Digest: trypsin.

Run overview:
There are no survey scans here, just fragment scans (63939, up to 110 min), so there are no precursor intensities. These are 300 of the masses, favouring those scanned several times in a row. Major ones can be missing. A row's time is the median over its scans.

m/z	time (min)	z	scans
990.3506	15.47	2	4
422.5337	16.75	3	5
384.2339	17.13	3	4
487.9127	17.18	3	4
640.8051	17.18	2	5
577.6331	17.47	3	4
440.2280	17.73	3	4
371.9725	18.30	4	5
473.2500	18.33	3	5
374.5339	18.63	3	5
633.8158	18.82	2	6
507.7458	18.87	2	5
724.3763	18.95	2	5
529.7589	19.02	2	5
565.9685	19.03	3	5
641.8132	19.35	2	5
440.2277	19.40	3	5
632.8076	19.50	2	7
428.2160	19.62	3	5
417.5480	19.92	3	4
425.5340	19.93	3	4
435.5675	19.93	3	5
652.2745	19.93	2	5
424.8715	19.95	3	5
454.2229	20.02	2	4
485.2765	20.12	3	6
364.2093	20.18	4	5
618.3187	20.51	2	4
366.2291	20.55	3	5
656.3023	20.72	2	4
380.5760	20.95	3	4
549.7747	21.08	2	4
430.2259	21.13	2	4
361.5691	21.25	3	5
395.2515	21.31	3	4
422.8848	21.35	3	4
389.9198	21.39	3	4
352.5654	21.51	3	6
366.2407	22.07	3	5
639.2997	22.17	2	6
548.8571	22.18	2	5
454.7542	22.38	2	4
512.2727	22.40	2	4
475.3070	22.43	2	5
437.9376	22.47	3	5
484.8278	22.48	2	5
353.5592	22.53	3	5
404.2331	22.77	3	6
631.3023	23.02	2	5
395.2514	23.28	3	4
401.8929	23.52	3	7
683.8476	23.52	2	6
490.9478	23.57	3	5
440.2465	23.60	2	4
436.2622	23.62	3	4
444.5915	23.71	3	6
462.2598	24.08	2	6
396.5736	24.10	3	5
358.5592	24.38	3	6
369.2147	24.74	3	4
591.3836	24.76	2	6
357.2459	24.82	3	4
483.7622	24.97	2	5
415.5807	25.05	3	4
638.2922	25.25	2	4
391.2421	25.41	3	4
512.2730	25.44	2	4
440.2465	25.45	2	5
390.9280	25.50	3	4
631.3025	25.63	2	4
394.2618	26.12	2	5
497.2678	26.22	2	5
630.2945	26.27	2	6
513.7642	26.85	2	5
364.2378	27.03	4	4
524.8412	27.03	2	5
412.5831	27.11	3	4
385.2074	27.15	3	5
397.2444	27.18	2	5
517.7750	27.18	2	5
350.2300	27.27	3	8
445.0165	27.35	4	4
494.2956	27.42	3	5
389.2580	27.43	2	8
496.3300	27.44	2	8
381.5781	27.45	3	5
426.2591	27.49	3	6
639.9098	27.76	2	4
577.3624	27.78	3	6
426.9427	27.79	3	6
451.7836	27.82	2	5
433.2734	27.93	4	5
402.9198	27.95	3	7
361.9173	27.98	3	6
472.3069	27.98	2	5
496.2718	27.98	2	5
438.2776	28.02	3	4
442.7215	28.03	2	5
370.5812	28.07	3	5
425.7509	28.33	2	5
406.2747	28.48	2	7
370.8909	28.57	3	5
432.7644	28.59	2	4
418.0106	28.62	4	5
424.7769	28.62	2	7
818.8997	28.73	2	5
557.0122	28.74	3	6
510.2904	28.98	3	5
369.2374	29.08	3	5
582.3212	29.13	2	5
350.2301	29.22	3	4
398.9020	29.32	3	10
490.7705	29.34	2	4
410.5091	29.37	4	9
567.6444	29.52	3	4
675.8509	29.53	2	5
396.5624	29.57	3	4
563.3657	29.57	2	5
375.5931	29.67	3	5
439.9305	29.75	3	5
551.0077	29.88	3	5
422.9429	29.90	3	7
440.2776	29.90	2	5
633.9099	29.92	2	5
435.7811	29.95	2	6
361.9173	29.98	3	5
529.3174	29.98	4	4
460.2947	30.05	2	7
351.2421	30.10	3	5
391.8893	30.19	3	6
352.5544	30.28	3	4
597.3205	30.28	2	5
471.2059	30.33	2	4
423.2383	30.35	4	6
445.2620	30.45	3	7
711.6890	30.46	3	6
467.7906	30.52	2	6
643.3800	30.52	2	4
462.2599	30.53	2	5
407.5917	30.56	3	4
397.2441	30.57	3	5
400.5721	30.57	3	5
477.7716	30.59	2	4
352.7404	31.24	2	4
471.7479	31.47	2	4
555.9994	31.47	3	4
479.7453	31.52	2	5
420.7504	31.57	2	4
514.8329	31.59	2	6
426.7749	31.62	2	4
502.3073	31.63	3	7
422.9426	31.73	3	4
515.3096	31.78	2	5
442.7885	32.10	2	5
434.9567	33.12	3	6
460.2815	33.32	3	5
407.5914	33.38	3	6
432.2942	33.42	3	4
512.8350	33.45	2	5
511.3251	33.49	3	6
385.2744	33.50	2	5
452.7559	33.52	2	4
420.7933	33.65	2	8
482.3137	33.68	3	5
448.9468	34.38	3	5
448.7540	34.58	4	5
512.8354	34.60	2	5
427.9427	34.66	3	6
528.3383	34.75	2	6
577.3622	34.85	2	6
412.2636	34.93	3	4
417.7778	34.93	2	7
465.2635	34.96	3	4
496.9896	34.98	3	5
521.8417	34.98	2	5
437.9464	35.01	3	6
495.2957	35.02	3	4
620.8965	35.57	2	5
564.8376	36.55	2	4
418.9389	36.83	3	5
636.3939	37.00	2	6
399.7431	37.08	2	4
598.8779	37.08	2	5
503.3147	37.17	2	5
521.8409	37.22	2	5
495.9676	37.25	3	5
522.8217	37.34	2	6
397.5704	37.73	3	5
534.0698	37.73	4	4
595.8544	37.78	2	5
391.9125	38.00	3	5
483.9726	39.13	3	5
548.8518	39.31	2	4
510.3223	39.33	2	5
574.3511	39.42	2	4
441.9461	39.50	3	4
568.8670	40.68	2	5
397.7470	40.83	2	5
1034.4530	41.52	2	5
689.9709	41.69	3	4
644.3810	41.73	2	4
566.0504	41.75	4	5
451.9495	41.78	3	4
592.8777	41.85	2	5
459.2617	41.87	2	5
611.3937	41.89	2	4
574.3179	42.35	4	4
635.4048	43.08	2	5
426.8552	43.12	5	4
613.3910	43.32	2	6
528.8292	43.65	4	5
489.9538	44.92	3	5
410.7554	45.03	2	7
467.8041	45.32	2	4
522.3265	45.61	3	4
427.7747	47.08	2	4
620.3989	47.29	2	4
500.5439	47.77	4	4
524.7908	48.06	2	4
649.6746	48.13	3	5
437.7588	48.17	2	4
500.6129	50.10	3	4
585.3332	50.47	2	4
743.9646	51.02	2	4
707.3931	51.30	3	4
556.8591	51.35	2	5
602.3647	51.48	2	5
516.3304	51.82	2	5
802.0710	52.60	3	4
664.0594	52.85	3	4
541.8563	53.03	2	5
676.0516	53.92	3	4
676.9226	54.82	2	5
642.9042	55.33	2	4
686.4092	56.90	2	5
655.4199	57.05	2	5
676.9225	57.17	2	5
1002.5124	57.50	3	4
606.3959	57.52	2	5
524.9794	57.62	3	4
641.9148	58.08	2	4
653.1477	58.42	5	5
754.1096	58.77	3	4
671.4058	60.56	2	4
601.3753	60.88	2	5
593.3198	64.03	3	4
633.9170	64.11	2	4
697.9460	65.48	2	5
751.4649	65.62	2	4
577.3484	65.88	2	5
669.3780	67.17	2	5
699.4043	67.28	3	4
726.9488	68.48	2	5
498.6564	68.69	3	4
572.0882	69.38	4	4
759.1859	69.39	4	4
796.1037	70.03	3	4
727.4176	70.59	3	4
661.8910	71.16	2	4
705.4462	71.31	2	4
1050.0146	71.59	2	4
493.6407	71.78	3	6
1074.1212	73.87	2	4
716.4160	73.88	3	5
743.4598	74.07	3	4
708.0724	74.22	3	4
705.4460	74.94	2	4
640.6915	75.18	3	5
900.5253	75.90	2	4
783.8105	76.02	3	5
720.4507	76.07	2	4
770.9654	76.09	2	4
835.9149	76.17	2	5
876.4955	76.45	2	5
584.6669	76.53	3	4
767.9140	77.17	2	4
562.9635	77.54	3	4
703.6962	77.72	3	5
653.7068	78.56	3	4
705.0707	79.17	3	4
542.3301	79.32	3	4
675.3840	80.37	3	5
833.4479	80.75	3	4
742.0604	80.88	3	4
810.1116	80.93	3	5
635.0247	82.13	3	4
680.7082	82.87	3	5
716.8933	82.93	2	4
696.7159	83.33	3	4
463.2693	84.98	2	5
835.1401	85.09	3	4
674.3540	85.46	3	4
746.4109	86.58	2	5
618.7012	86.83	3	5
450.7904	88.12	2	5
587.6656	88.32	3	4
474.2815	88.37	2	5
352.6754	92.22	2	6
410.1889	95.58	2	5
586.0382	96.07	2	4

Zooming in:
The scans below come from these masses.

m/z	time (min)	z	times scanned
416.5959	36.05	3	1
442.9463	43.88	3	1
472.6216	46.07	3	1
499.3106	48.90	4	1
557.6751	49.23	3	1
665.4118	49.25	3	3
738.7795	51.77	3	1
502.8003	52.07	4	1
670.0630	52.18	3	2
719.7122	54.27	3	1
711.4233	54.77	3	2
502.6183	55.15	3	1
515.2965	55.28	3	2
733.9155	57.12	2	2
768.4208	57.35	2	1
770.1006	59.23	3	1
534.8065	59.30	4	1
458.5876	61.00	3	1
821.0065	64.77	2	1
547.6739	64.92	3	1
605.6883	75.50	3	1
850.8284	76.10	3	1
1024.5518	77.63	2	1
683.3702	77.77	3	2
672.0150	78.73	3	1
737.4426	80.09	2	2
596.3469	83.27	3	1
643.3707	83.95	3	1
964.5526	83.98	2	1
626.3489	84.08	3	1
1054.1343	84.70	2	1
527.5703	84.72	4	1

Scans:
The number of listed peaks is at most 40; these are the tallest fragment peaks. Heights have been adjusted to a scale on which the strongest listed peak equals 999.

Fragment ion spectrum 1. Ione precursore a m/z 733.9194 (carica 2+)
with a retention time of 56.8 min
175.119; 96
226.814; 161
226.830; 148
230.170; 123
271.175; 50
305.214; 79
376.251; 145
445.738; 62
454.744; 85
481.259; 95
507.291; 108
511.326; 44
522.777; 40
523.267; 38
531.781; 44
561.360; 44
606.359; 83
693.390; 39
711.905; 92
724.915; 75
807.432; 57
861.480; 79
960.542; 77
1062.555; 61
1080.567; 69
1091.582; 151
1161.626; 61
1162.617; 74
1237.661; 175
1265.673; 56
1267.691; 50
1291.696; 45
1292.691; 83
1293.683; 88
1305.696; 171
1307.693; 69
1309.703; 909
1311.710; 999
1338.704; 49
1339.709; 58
Peaks accounted for:
- 175.119: y1
- 861.480: y8
- 960.542: y9
- 1091.582: y10
- 376.251: b1
- 507.291: b2
- 606.359: b3
- 693.390: b4
- 807.432: b5
- 1080.567: b8
- 271.175: y2-17
- 1062.555: b8-18
- 1161.626: b9-18
- 1162.617: b9-17
- 724.915: p-18^2
- 305.214: cleaved tag
Match: [TMTpro]-AMVSNTATVLR (confident)

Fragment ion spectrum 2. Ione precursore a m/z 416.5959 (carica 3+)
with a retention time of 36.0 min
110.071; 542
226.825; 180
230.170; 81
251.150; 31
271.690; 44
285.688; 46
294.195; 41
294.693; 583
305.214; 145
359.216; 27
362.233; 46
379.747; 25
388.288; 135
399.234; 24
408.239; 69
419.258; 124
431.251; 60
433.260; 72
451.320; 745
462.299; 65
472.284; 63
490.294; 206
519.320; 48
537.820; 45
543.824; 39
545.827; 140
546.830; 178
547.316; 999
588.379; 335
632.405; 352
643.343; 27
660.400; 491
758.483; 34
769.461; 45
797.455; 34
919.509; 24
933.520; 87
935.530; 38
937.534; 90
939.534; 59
Peaks accounted for:
- 451.320: y1
- 588.379: y2
- 294.693: y2^2
- 758.483: y4
- 379.747: y4^2
- 362.233: b1
- 419.258: b2
- 490.294: b3
- 547.316: b4
- 660.400: b5
- 797.455: b6
- 399.234: b6^2
- 472.284: b3-18
- 462.299: a3
- 519.320: a4
- 632.405: a5
- 769.461: a6
- 251.150: internal LH
- 110.071: imm H
- 305.214: cleaved tag
Match: [TMTpro]-GGAGLHK[TMTpro] (confident)

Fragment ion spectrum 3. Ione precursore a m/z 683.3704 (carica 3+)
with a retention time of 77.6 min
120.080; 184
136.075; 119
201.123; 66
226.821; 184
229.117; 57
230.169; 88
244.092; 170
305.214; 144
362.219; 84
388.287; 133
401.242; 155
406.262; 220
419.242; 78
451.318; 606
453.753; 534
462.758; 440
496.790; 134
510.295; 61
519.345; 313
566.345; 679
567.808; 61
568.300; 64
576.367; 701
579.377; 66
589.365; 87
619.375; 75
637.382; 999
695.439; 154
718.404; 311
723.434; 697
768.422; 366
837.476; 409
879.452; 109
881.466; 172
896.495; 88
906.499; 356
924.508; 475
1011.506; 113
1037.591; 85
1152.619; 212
Peaks accounted for:
- 451.318: y1
- 566.345: y2
- 637.382: y3
- 768.422: y4
- 1011.506: y6
- 406.262: b1
- 519.345: b2
- 576.367: b3
- 723.434: b4
- 837.476: b5
- 924.508: b6
- 1037.591: b7
- 1152.619: b8
- 619.375: y3-18
- 879.452: y5-17
- 906.499: b6-18
- 695.439: a4
- 201.123: internal SL
- 229.117: internal LD
- 244.092: internal DQ
- 120.080: imm F
- 305.214: cleaved tag
Match: [TMTpro]-TLGFNSLDQMADK[TMTpro] (confident)

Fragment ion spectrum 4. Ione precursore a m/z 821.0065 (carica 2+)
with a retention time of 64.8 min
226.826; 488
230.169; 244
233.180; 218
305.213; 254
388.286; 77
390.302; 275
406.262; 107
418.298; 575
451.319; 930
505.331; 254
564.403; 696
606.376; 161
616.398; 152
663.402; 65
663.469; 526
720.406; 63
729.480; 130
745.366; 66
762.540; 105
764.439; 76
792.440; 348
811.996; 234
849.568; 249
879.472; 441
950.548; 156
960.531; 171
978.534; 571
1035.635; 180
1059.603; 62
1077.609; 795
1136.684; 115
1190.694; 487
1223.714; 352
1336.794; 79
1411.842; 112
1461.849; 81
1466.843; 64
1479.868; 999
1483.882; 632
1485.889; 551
Peaks accounted for:
- 451.319: y1
- 564.403: y2
- 663.469: y3
- 762.540: y4
- 849.568: y5
- 1035.635: y7
- 1136.684: y8
- 1223.714: y9
- 418.298: b1
- 505.331: b2
- 606.376: b3
- 663.402: b4
- 792.440: b5
- 879.472: b6
- 978.534: b7
- 1077.609: b8
- 1190.694: b9
- 960.531: b7-18
- 1059.603: b8-18
- 390.302: a1
- 950.548: a7
- 811.996: p-18^2
- 305.213: cleaved tag
Match: [TMTpro]-LSTGESVVIK[TMTpro] (confident)

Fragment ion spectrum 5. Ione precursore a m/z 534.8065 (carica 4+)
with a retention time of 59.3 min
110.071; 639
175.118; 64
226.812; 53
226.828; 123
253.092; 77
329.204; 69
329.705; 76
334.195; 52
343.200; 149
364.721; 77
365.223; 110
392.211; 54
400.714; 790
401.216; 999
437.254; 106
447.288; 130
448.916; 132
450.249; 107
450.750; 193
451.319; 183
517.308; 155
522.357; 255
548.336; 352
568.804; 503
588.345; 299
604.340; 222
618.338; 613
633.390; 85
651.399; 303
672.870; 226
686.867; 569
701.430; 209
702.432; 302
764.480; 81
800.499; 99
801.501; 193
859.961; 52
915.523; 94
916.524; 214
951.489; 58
Peaks accounted for:
- 451.319: y1
- 522.357: y2
- 651.399: y3
- 764.480: y4
- 859.961: y12^2
- 568.804: b7^2
- 618.338: b8^2
- 686.867: b9^2
- 633.390: y3-18
- 110.071: imm H
Match: [TMTpro]-IFNDRGEVHIEAK[TMTpro] (confident)
Looks chimeric with: [TMTpro]-AATHDVLAGLTAR, charge 3, m/z 533.98; its peaks: y1 175.118, b2 447.288, y5 517.308, b3 548.336, y6 588.345, y7 701.430, y8 800.499, y9 915.523

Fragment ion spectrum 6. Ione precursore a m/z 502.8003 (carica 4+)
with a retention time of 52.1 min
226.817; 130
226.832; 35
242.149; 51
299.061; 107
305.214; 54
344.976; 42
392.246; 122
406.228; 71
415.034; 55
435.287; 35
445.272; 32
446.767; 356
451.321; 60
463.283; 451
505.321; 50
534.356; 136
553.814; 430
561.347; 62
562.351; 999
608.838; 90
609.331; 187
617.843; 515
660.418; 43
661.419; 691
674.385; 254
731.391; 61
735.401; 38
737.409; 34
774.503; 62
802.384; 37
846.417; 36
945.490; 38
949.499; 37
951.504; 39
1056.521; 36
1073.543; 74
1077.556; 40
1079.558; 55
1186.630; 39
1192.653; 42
Peaks accounted for:
- 451.321: y1
- 446.767: y5^2
- 553.814: y7^2
- 617.843: y8^2
- 674.385: y9^2
- 392.246: b1
- 463.283: b2
- 562.351: b3
- 661.419: b4
- 774.503: b5
- 608.838: y8-18^2
- 609.331: y8-17^2
- 445.272: b2-18
- 435.287: a2
- 534.356: a3
- 242.149: internal IQ
- 305.214: cleaved tag
Match: [TMTpro]-SAVVIQVDGNNRK[TMTpro] (confident)

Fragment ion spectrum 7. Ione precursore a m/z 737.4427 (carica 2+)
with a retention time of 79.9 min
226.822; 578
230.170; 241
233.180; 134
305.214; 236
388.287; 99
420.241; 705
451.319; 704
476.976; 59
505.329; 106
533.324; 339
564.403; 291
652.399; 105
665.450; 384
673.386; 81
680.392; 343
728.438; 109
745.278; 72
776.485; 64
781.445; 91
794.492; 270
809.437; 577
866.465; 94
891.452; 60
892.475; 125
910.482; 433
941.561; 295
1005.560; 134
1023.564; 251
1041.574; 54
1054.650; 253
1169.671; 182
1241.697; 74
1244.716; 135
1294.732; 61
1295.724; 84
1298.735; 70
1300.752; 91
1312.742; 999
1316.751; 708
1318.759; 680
Peaks accounted for:
- 451.319: y1
- 564.403: y2
- 665.450: y3
- 794.492: y4
- 941.561: y5
- 1054.650: y6
- 420.241: b1
- 533.324: b2
- 680.392: b3
- 809.437: b4
- 910.482: b5
- 1023.564: b6
- 776.485: y4-18
- 892.475: b5-18
- 1005.560: b6-18
- 505.329: a2
- 652.399: a3
- 728.438: p-18^2
- 305.214: cleaved tag
Match: [TMTpro]-DLFETLK[TMTpro] (confident)

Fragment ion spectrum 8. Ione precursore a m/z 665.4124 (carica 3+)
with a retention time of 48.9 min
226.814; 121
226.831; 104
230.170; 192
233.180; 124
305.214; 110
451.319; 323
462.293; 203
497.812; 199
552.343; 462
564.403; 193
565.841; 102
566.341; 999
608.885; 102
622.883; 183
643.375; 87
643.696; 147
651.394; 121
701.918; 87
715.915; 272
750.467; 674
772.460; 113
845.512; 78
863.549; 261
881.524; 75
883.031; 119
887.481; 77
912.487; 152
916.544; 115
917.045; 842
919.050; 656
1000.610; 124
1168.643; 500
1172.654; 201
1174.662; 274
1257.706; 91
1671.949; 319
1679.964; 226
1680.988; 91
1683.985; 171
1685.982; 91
Peaks accounted for:
- 451.319: y1
- 564.403: y2
- 750.467: y4
- 863.549: y5
- 1000.610: y6
- 1257.706: y9
- 462.293: b3^2
- 497.812: b4^2
- 566.341: b5^2
- 622.883: b6^2
- 651.394: b7^2
- 715.915: b8^2
- 772.460: b9^2
- 305.214: cleaved tag
Match: [TMTpro]-K[TMTpro]GEAHIGELK[TMTpro] (confident)

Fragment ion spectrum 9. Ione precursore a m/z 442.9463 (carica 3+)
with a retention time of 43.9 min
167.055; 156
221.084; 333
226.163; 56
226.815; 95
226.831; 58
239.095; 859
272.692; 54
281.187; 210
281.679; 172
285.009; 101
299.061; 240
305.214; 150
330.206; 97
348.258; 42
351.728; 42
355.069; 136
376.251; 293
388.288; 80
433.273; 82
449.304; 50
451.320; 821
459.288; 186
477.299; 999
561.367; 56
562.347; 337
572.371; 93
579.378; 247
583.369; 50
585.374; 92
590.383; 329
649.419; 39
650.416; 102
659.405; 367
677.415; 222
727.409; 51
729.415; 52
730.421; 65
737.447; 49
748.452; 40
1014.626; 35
Peaks accounted for:
- 451.320: y1
- 226.163: y1^2
- 579.378: y2
- 650.416: y3
- 737.447: y4
- 376.251: b1
- 477.299: b2
- 590.383: b3
- 677.415: b4
- 748.452: b5
- 561.367: y2-18
- 562.347: y2-17
- 281.679: y2-17^2
- 459.288: b2-18
- 572.371: b3-18
- 659.405: b4-18
- 348.258: a1
- 449.304: a2
- 649.419: a4
- 305.214: cleaved tag
Match: [TMTpro]-ATISAQK[TMTpro] (confident)

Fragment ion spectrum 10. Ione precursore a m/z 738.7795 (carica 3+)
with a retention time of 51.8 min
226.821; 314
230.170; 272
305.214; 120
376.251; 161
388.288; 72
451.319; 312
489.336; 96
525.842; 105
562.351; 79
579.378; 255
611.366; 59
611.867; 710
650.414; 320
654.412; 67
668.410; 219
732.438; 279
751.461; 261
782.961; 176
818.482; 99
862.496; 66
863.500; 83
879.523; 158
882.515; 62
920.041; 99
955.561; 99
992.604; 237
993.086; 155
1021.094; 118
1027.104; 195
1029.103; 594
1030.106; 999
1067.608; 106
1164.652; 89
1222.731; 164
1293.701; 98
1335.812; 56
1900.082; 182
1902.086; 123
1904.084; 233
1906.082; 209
Peaks accounted for:
- 451.319: y1
- 579.378: y2
- 650.414: y3
- 751.461: y4
- 879.523: y5
- 992.604: y6
- 1164.652: y8
- 1293.701: y9
- 863.500: y10^2
- 920.041: y11^2
- 376.251: b1
- 489.336: b2
- 525.842: b4^2
- 1222.731: b6
- 611.867: b6^2
- 1335.812: b7
- 668.410: b7^2
- 732.438: b8^2
- 782.961: b9^2
- 818.482: b10^2
- 882.515: b11^2
- 562.351: y2-17
- 862.496: y5-17
- 305.214: cleaved tag
Match: [TMTpro]-ALK[TMTpro]EGDIQTAQK[TMTpro] (confident)

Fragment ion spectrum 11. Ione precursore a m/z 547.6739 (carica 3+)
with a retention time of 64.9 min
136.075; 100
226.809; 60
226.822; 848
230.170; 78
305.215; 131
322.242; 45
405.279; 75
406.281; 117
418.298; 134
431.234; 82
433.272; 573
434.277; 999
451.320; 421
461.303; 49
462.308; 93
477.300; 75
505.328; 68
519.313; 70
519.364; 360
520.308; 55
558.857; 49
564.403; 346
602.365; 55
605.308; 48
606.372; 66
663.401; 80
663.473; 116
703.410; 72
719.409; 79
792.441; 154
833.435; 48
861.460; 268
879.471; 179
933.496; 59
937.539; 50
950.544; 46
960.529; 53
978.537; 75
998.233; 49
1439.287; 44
Same neutral mass as scan 4, in a different charge state and at about the same time. Shared peaks include that scan's b3, b4, b5, b6, b7, y1, y2 and y3.
Peaks accounted for:
- 451.320: y1
- 564.403: y2
- 663.473: y3
- 418.298: b1
- 505.328: b2
- 606.372: b3
- 663.401: b4
- 792.441: b5
- 879.471: b6
- 978.537: b7
- 861.460: b6-18
- 960.529: b7-18
- 950.544: a7
- 305.215: cleaved tag
Match: [TMTpro]-LSTGESVVIK[TMTpro] (confident)

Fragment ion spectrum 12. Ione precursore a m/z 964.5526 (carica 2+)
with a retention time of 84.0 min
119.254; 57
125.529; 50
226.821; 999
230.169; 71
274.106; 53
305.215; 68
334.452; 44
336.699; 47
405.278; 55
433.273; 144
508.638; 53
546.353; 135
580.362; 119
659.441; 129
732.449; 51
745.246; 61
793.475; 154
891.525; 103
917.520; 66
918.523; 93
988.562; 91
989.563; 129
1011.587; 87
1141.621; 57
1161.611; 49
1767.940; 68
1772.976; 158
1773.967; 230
Peaks accounted for:
- 580.362: y2
- 793.475: y5
- 1011.587: y7
- 433.273: b1
- 546.353: b2
- 659.441: b3
- 917.520: b5
- 988.562: b6
- 405.278: a1
- 305.215: cleaved tag
Match: [TMTpro]-QLLEEAFGGVK[TMTpro]E (confident)

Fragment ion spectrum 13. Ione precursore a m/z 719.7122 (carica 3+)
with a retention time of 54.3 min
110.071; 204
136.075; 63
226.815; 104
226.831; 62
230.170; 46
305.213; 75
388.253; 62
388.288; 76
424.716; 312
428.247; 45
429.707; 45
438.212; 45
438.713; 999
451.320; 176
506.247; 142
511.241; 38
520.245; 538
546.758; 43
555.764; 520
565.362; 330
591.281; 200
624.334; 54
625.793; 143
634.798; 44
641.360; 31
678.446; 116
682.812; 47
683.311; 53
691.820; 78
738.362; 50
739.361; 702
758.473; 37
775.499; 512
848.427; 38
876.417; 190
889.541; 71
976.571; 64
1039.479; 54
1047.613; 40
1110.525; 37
Peaks accounted for:
- 451.320: y1
- 565.362: y2
- 678.446: y3
- 775.499: y4
- 388.253: y4^2
- 889.541: y5
- 976.571: y6
- 1047.613: y7
- 641.360: y9^2
- 624.334: b3
- 739.361: b4
- 876.417: b5
- 438.713: b5^2
- 1039.479: b6
- 520.245: b6^2
- 1110.525: b7
- 555.764: b7^2
- 591.281: b8^2
- 634.798: b9^2
- 691.820: b10^2
- 758.473: y4-17
- 429.707: b5-18^2
- 511.241: b6-18^2
- 546.758: b7-18^2
- 625.793: b9-18^2
- 682.812: b10-18^2
- 683.311: b10-17^2
- 848.427: a5
- 110.071: imm H
- 136.075: imm Y
- 305.213: cleaved tag
Match: [TMTpro]-STMDHYAASNPLNK[TMTpro] (confident)

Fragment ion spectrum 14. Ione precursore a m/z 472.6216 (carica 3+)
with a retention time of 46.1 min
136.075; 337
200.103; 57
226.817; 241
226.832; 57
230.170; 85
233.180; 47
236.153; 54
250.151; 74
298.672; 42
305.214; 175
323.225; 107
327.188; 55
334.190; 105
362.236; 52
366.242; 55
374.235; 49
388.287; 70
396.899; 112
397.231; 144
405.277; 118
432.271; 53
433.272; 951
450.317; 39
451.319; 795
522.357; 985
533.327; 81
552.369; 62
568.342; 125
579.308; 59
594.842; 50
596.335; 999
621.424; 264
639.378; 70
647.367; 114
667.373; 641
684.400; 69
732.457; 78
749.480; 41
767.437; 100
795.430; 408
Peaks accounted for:
- 451.319: y1
- 522.357: y2
- 621.424: y3
- 749.480: y4
- 433.272: b1
- 596.335: b2
- 667.373: b3
- 795.430: b4
- 732.457: y4-17
- 579.308: b2-17
- 405.277: a1
- 568.342: a2
- 639.378: a3
- 767.437: a4
- 200.103: internal AQ
- 136.075: imm Y
- 305.214: cleaved tag
Match: [TMTpro]-QYAQVAK[TMTpro] (confident)

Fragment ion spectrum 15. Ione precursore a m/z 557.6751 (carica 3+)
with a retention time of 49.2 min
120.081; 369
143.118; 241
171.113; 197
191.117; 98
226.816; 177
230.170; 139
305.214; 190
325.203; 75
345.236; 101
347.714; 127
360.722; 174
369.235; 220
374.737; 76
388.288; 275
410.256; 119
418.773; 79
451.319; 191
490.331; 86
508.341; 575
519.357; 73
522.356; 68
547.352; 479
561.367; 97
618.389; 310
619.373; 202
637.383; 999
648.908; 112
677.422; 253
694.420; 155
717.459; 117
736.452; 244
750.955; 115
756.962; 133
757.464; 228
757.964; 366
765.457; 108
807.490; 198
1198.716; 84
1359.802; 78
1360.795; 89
Peaks accounted for:
- 451.319: y1
- 508.341: y2
- 637.383: y3
- 736.452: y4
- 807.490: y5
- 648.908: y7^2
- 677.422: y8^2
- 750.955: y9^2
- 171.113: b2
- 490.331: y2-18
- 619.373: y3-18
- 143.118: a2
- 547.352: internal GGK[TMTpro]
- 561.367: internal GK[TMTpro]A
- 618.389: internal GGK[TMTpro]A
- 694.420: internal FGGK[TMTpro]
- 120.081: imm F
- 305.214: cleaved tag
Match: VAFGGK[TMTpro]AVEGK[TMTpro] (confident)

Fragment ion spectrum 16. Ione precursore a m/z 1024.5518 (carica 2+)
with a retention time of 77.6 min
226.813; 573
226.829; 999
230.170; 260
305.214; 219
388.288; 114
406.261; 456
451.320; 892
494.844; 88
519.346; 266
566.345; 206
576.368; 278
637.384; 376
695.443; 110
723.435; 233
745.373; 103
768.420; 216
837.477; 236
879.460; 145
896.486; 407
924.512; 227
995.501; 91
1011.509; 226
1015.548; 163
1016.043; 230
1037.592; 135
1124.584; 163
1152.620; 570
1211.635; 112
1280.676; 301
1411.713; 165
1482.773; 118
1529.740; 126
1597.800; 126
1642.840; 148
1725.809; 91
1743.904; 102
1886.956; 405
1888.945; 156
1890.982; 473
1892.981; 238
Same neutral mass as scan 3, at another charge and at about the same time. The peaks in common include that scan's b6, b7, b8, y1, y2, y3, y4 and y6.
Peaks accounted for:
- 451.320: y1
- 566.345: y2
- 637.384: y3
- 768.420: y4
- 896.486: y5
- 1011.509: y6
- 1124.584: y7
- 1211.635: y8
- 1529.740: y11
- 1642.840: y12
- 406.261: b1
- 519.346: b2
- 576.368: b3
- 723.435: b4
- 837.477: b5
- 924.512: b6
- 1037.592: b7
- 1152.620: b8
- 1280.676: b9
- 1411.713: b10
- 1482.773: b11
- 1597.800: b12
- 879.460: y5-17
- 695.443: a4
- 1015.548: p-18^2
- 1016.043: p-17^2
- 305.214: cleaved tag
Match: [TMTpro]-TLGFNSLDQMADK[TMTpro] (confident)

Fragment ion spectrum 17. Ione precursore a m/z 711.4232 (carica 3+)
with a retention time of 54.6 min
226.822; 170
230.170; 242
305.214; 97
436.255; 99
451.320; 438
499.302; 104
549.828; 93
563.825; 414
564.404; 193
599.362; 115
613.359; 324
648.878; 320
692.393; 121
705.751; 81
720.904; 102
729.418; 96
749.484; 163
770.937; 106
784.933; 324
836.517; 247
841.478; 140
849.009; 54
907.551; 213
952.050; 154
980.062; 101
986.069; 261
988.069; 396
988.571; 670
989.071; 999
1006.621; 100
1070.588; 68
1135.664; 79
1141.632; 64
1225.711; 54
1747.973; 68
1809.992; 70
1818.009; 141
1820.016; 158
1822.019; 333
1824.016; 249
Peaks accounted for:
- 451.320: y1
- 564.404: y2
- 749.484: y4
- 836.517: y5
- 907.551: y6
- 1006.621: y7
- 1135.664: y8
- 849.009: y10^2
- 436.255: b1
- 499.302: b3^2
- 563.825: b4^2
- 1225.711: b5
- 613.359: b5^2
- 648.878: b6^2
- 692.393: b7^2
- 720.904: b8^2
- 784.933: b9^2
- 841.478: b10^2
- 705.751: p-17^3
- 305.214: cleaved tag
Match: [TMTpro]-MK[TMTpro]EEVASGQIK[TMTpro] (confident)

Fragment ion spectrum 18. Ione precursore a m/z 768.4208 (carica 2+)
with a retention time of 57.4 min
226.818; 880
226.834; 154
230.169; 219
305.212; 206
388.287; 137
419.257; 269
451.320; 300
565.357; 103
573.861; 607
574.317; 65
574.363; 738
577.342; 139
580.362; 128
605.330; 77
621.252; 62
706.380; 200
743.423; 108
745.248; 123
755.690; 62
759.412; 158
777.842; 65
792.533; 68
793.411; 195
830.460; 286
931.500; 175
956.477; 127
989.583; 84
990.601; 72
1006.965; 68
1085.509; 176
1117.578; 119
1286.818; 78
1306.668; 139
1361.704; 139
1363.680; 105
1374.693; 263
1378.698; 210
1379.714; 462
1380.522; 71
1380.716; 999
Peaks accounted for:
- 451.320: y1
- 580.362: y2
- 743.423: y3
- 830.460: y4
- 931.500: y5
- 1117.578: y6
- 419.257: b1
- 605.330: b2
- 706.380: b3
- 793.411: b4
- 956.477: b5
- 1085.509: b6
- 577.342: a2
- 759.412: p-18^2
- 305.212: cleaved tag
Match: [TMTpro]-NWTSYEK[TMTpro] (confident)

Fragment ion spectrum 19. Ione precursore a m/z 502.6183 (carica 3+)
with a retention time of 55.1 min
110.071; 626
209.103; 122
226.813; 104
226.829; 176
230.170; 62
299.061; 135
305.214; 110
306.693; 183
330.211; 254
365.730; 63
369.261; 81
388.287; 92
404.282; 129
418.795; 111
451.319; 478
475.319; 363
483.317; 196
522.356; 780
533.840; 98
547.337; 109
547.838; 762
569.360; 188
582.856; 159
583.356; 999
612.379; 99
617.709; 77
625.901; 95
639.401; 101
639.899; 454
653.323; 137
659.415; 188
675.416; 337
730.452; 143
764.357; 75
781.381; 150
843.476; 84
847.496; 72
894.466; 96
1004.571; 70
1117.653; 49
Peaks accounted for:
- 653.323: y5
- 781.381: y6
- 894.466: y7
- 404.282: b1
- 475.319: b2
- 612.379: b3
- 306.693: b3^2
- 764.357: y6-17
- 110.071: imm H
- 305.214: cleaved tag
Match: [TMTpro]-VAHLQSYIDR (confident)

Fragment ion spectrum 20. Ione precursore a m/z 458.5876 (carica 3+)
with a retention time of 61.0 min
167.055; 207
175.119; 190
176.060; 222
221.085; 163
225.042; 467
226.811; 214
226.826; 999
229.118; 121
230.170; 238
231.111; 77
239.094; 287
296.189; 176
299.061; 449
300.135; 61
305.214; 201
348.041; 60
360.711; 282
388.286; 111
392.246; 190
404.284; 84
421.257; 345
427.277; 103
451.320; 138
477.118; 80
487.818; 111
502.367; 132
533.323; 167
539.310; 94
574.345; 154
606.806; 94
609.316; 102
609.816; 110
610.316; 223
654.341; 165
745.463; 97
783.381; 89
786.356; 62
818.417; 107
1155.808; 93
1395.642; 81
Peaks accounted for:
- 175.119: y1
- 296.189: y4^2
- 360.711: y5^2
- 392.246: b1
- 539.310: b2
- 654.341: b3
- 783.381: b4
- 427.277: y3-17
- 574.345: y4-17
- 818.417: y6-17
- 305.214: cleaved tag
Match: [TMTpro]-SFDEFIRR (fairly confident)

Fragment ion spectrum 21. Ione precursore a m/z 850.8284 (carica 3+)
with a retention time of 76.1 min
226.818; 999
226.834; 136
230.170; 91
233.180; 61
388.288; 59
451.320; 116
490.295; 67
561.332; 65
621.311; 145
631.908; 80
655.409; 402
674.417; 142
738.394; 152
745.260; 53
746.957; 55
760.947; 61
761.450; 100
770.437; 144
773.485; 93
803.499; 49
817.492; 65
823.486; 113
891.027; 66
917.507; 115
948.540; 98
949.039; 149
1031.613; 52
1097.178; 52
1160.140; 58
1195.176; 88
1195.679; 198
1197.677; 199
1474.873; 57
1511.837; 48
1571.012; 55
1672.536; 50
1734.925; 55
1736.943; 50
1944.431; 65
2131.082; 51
Peaks accounted for:
- 451.320: y1
- 655.409: y3
- 770.437: y4
- 917.507: y5
- 490.295: b2
- 561.332: b3
- 674.417: b4
- 773.485: b5
- 631.908: b7^2
- 760.947: b9^2
- 817.492: b10^2
- 891.027: b11^2
- 948.540: b12^2
- 761.450: b9^2 M+1
- 949.039: b12^2 M+1
Match: [TMTpro]-GQALVGK[TMTpro]EEIFN[Deamidated]GFK[TMTpro] (confident)

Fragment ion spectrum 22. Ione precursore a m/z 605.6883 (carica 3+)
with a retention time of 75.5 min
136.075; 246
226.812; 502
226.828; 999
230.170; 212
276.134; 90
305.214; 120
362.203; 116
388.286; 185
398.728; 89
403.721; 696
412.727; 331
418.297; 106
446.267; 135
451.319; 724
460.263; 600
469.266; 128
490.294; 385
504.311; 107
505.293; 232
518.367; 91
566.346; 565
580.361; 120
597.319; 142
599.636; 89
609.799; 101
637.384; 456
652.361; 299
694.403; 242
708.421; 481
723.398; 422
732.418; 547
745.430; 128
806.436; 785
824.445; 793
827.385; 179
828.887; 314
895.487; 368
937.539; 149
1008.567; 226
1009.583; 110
Peaks accounted for:
- 451.319: y1
- 566.346: y2
- 637.384: y3
- 708.421: y4
- 505.293: b2
- 652.361: b3
- 723.398: b4
- 824.445: b5
- 1008.567: b7
- 806.436: b5-18
- 305.214: cleaved tag
Match: [TMTpro]-EAFATIAVAADK[TMTpro] (confident)

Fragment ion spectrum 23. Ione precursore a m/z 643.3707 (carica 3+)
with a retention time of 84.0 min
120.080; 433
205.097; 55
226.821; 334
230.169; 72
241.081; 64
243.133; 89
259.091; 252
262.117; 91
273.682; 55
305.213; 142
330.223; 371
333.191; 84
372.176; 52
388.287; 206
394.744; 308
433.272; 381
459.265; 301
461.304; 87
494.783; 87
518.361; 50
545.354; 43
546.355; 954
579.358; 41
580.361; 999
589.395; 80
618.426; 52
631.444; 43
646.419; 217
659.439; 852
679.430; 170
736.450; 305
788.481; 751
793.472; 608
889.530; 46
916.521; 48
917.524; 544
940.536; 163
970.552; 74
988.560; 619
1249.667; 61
The same neutral mass as scan 12, in a different charge state and at about the same time. Recurring here: that scan's b1, b2, b3, b5, b6, y2 and y5.
Peaks accounted for:
- 580.361: y2
- 679.430: y3
- 736.450: y4
- 793.472: y5
- 940.536: y6
- 433.272: b1
- 546.355: b2
- 659.439: b3
- 788.481: b4
- 917.524: b5
- 988.560: b6
- 1249.667: b9
- 970.552: b6-18
- 518.361: a2
- 631.444: a3
- 889.530: a5
- 205.097: internal FG
- 241.081: internal EE-18
- 243.133: internal LE
- 259.091: internal EE
- 262.117: internal FGG
- 372.176: internal LEE
- 589.395: internal GVK[TMTpro]
- 646.419: internal GGVK[TMTpro]
- 120.080: imm F
- 305.213: cleaved tag
Match: [TMTpro]-QLLEEAFGGVK[TMTpro]E (confident)

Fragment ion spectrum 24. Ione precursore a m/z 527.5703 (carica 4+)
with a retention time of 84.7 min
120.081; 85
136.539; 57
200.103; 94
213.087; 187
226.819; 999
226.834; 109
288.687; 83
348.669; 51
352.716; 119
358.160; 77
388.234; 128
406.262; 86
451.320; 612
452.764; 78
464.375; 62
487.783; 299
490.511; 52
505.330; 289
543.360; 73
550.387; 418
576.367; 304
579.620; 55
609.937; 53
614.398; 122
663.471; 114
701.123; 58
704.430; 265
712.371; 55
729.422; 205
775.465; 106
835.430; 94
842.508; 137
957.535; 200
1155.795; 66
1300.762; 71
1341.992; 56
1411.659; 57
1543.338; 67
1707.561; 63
Peaks accounted for:
- 451.320: y1
- 550.387: y2
- 663.471: y3
- 406.262: b1
- 505.330: b2
- 576.367: b3
- 704.430: b4
- 775.465: b5
- 842.508: y13-18^2
- 957.535: b7-17
- 200.103: internal AQ
- 358.160: internal LDE
Match: [TMTpro]-TVAQAQALDELLVK[TMTpro] (confident)

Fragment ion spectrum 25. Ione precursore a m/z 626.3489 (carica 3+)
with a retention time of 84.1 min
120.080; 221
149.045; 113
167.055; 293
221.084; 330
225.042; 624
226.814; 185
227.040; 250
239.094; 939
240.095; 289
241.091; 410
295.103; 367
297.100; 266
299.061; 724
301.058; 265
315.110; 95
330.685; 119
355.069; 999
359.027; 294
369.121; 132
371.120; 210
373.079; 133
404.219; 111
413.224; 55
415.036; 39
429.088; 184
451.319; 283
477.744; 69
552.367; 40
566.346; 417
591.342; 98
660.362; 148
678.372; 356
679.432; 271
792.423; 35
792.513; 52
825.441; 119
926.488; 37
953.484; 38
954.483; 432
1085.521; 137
Peaks accounted for:
- 451.319: y1
- 566.346: y2
- 679.432: y3
- 792.513: y4
- 591.342: b3
- 678.372: b4
- 825.441: b5
- 954.483: b6
- 1085.521: b7
- 660.362: b4-18
- 926.488: a6
- 120.080: imm F
Match: [TMTpro]-ATNSFEMLLDK[TMTpro] (fairly confident) or [TMTpro]-ATNSFEMILDK[TMTpro] (doubtful)

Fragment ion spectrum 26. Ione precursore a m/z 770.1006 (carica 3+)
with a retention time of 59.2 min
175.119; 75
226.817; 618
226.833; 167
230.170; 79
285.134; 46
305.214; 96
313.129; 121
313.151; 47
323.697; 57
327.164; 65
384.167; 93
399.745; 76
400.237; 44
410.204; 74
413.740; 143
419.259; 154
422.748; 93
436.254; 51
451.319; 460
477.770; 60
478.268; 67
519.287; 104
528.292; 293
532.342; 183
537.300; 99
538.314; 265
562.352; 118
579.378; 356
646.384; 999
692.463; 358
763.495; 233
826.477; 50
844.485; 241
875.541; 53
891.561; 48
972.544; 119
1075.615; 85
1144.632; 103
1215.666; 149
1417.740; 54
Peaks accounted for:
- 451.319: y1
- 579.378: y2
- 692.463: y3
- 763.495: y4
- 891.561: y5
- 419.259: b1
- 532.342: b2
- 646.384: b3
- 844.485: b5
- 972.544: b6
- 1417.740: b10
- 562.352: y2-17
- 826.477: b5-18
- 313.151: internal NPT
- 327.164: internal PTQ
- 305.214: cleaved tag
Match: [TMTpro]-NINPTQTSAWQALQK[TMTpro] (confident)

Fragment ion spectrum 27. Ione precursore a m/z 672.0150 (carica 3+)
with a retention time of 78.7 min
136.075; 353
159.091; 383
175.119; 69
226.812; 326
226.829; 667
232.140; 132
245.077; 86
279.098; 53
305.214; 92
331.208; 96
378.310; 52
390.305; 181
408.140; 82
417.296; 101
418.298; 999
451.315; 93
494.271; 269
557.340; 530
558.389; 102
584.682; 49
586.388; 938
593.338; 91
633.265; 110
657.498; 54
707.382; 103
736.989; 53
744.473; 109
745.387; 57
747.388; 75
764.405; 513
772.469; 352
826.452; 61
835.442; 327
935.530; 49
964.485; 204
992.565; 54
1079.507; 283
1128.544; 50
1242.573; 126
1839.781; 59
Peaks accounted for:
- 175.119: y1
- 232.140: y2
- 331.208: y3
- 494.271: y4
- 593.338: y5
- 707.382: y6
- 764.405: y7
- 835.442: y8
- 964.485: y9
- 1079.507: y10
- 1242.573: y11
- 418.298: b1
- 586.388: b3
- 772.469: b4
- 935.530: b5
- 390.305: a1
- 558.389: a3
- 744.473: a4
- 245.077: internal DE
- 279.098: internal YD
- 408.140: internal YDE
- 633.265: internal PAWYD
- 136.075: imm Y
- 159.091: imm W
- 305.214: cleaved tag
Match: [TMTpro]-IPAWYDEAGNVYVGR (confident)

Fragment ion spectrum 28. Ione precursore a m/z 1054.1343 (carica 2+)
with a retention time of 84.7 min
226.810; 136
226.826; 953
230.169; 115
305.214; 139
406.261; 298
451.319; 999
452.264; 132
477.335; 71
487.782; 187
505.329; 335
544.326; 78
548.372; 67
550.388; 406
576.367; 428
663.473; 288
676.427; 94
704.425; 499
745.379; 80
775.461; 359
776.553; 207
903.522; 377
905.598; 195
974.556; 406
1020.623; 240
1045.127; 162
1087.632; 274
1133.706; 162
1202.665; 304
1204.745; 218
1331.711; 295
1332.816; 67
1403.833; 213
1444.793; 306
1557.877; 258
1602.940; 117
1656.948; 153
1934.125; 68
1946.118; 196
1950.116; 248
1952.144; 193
Same neutral mass as scan 24, at another charge and at about the same time. Recurring here: scan 24's b1, b2, b3, b4, b5, y1, y2 and y3.
Peaks accounted for:
- 451.319: y1
- 550.388: y2
- 663.473: y3
- 776.553: y4
- 905.598: y5
- 1020.623: y6
- 1133.706: y7
- 1204.745: y8
- 1403.833: y10
- 1602.940: y12
- 406.261: b1
- 505.329: b2
- 576.367: b3
- 704.425: b4
- 775.461: b5
- 903.522: b6
- 974.556: b7
- 1087.632: b8
- 1202.665: b9
- 1331.711: b10
- 1444.793: b11
- 1557.877: b12
- 1656.948: b13
- 477.335: a2
- 548.372: a3
- 676.427: a4
- 1045.127: p-18^2
- 305.214: cleaved tag
Match: [TMTpro]-TVAQAQALDELLVK[TMTpro] (confident)

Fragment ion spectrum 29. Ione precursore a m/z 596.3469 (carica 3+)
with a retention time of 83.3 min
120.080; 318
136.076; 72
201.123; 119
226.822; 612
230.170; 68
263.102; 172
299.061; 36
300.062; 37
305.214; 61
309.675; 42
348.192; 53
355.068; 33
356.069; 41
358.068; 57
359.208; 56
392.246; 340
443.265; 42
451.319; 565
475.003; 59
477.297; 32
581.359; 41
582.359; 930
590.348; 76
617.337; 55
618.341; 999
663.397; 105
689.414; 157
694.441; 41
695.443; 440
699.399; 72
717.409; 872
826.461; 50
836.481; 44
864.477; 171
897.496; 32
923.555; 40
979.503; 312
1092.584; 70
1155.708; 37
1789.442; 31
Peaks accounted for:
- 451.319: y1
- 582.359: y2
- 695.443: y3
- 923.555: y5
- 392.246: b1
- 618.341: b3
- 717.409: b4
- 864.477: b5
- 979.503: b6
- 1092.584: b7
- 699.399: b4-18
- 689.414: a4
- 836.481: a5
- 590.348: p-18^3
- 263.102: internal FN[Deamidated]
- 120.080: imm F
- 305.214: cleaved tag
Match: [TMTpro]-SPEVFN[Deamidated]LIMK[TMTpro] (confident)

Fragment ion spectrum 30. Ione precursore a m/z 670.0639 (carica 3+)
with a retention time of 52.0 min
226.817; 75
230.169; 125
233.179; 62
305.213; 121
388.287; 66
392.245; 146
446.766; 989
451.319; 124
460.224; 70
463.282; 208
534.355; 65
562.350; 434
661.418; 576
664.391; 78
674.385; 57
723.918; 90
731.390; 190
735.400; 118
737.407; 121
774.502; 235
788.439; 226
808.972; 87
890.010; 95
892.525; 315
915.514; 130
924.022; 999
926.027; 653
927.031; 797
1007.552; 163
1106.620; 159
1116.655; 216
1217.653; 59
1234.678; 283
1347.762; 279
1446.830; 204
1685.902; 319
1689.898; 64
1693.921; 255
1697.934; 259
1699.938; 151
Same neutral mass as scan 6, at another charge and at about the same time. Shared peaks include that scan's b1, b2, b3, b4, b5, y1, y5^2 and y9^2.
Peaks accounted for:
- 451.319: y1
- 892.525: y5
- 446.766: y5^2
- 1007.552: y6
- 1106.620: y7
- 1234.678: y8
- 1347.762: y9
- 674.385: y9^2
- 1446.830: y10
- 723.918: y10^2
- 808.972: y12^2
- 392.245: b1
- 463.282: b2
- 562.350: b3
- 661.418: b4
- 774.502: b5
- 1116.655: b8
- 1217.653: y8-17
- 534.355: a3
- 664.391: p-17^3
- 305.213: cleaved tag
Match: [TMTpro]-SAVVIQVDGNNRK[TMTpro] (confident)

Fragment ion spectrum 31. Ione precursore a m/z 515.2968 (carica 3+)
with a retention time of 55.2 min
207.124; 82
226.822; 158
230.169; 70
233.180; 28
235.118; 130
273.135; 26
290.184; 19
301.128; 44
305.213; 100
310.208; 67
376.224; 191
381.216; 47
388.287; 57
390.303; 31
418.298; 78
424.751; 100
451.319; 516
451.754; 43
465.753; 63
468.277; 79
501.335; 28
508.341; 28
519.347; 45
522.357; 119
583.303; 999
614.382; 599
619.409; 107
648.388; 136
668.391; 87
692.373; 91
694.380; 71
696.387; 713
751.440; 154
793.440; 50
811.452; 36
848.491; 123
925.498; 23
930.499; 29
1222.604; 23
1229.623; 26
Peaks accounted for:
- 451.319: y1
- 614.382: y2
- 751.440: y3
- 376.224: y3^2
- 848.491: y4
- 424.751: y4^2
- 468.277: b1
- 583.303: b2
- 696.387: b3
- 793.440: b4
- 930.499: b5
- 465.753: b5^2
- 668.391: a3
- 207.124: internal PH-28
- 235.118: internal PH
- 273.135: internal HY-28
- 301.128: internal HY
- 305.213: cleaved tag
Match: [TMTpro]-YDLPHYK[TMTpro] (confident)

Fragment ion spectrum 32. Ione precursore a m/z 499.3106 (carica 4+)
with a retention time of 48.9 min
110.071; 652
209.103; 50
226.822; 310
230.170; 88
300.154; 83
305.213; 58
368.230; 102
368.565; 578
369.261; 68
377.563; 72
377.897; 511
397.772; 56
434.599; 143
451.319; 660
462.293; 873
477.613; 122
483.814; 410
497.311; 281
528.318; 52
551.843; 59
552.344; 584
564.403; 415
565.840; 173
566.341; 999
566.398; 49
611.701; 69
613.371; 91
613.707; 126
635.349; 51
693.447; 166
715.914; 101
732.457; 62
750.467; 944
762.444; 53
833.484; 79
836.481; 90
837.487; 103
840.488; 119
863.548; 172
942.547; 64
The same neutral mass as scan 8, at another charge and at about the same time. Recurring here: that scan's b3^2, b5^2, b8^2, y1, y2, y4 and y5.
Peaks accounted for:
- 451.319: y1
- 564.403: y2
- 693.447: y3
- 750.467: y4
- 863.548: y5
- 369.261: b1^2
- 397.772: b2^2
- 462.293: b3^2
- 566.341: b5^2
- 377.897: b5^3
- 434.599: b7^3
- 715.914: b8^2
- 477.613: b8^3
- 732.457: y4-18
- 209.103: internal AH
- 300.154: internal IGE
- 110.071: imm H
- 305.213: cleaved tag
Match: [TMTpro]-K[TMTpro]GEAHIGELK[TMTpro] (confident)

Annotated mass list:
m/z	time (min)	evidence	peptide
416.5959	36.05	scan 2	[TMTpro]-GGAGLHK[TMTpro]
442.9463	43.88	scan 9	[TMTpro]-ATISAQK[TMTpro]
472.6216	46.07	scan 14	[TMTpro]-QYAQVAK[TMTpro]
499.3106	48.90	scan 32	[TMTpro]-K[TMTpro]GEAHIGELK[TMTpro]
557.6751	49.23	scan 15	VAFGGK[TMTpro]AVEGK[TMTpro]
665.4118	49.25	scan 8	[TMTpro]-K[TMTpro]GEAHIGELK[TMTpro]
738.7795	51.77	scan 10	[TMTpro]-ALK[TMTpro]EGDIQTAQK[TMTpro]
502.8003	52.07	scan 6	[TMTpro]-SAVVIQVDGNNRK[TMTpro]
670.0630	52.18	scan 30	[TMTpro]-SAVVIQVDGNNRK[TMTpro]
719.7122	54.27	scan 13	[TMTpro]-STMDHYAASNPLNK[TMTpro]
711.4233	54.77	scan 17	[TMTpro]-MK[TMTpro]EEVASGQIK[TMTpro]
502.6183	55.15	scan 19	[TMTpro]-VAHLQSYIDR
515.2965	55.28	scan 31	[TMTpro]-YDLPHYK[TMTpro]
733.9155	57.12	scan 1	[TMTpro]-AMVSNTATVLR
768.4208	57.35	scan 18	[TMTpro]-NWTSYEK[TMTpro]
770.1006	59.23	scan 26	[TMTpro]-NINPTQTSAWQALQK[TMTpro]
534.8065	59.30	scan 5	[TMTpro]-IFNDRGEVHIEAK[TMTpro]
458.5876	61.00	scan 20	[TMTpro]-SFDEFIRR
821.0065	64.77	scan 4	[TMTpro]-LSTGESVVIK[TMTpro]
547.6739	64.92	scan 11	[TMTpro]-LSTGESVVIK[TMTpro]
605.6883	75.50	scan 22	[TMTpro]-EAFATIAVAADK[TMTpro]
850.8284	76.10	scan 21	[TMTpro]-GQALVGK[TMTpro]EEIFN[Deamidated]GFK[TMTpro]
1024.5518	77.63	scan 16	[TMTpro]-TLGFNSLDQMADK[TMTpro]
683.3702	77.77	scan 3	[TMTpro]-TLGFNSLDQMADK[TMTpro]
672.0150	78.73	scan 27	[TMTpro]-IPAWYDEAGNVYVGR
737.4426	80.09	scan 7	[TMTpro]-DLFETLK[TMTpro]
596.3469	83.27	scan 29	[TMTpro]-SPEVFN[Deamidated]LIMK[TMTpro]
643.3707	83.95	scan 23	[TMTpro]-QLLEEAFGGVK[TMTpro]E
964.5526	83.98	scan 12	[TMTpro]-QLLEEAFGGVK[TMTpro]E
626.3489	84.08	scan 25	[TMTpro]-ATNSFEMLLDK[TMTpro]
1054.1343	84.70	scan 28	[TMTpro]-TVAQAQALDELLVK[TMTpro]
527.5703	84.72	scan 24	[TMTpro]-TVAQAQALDELLVK[TMTpro]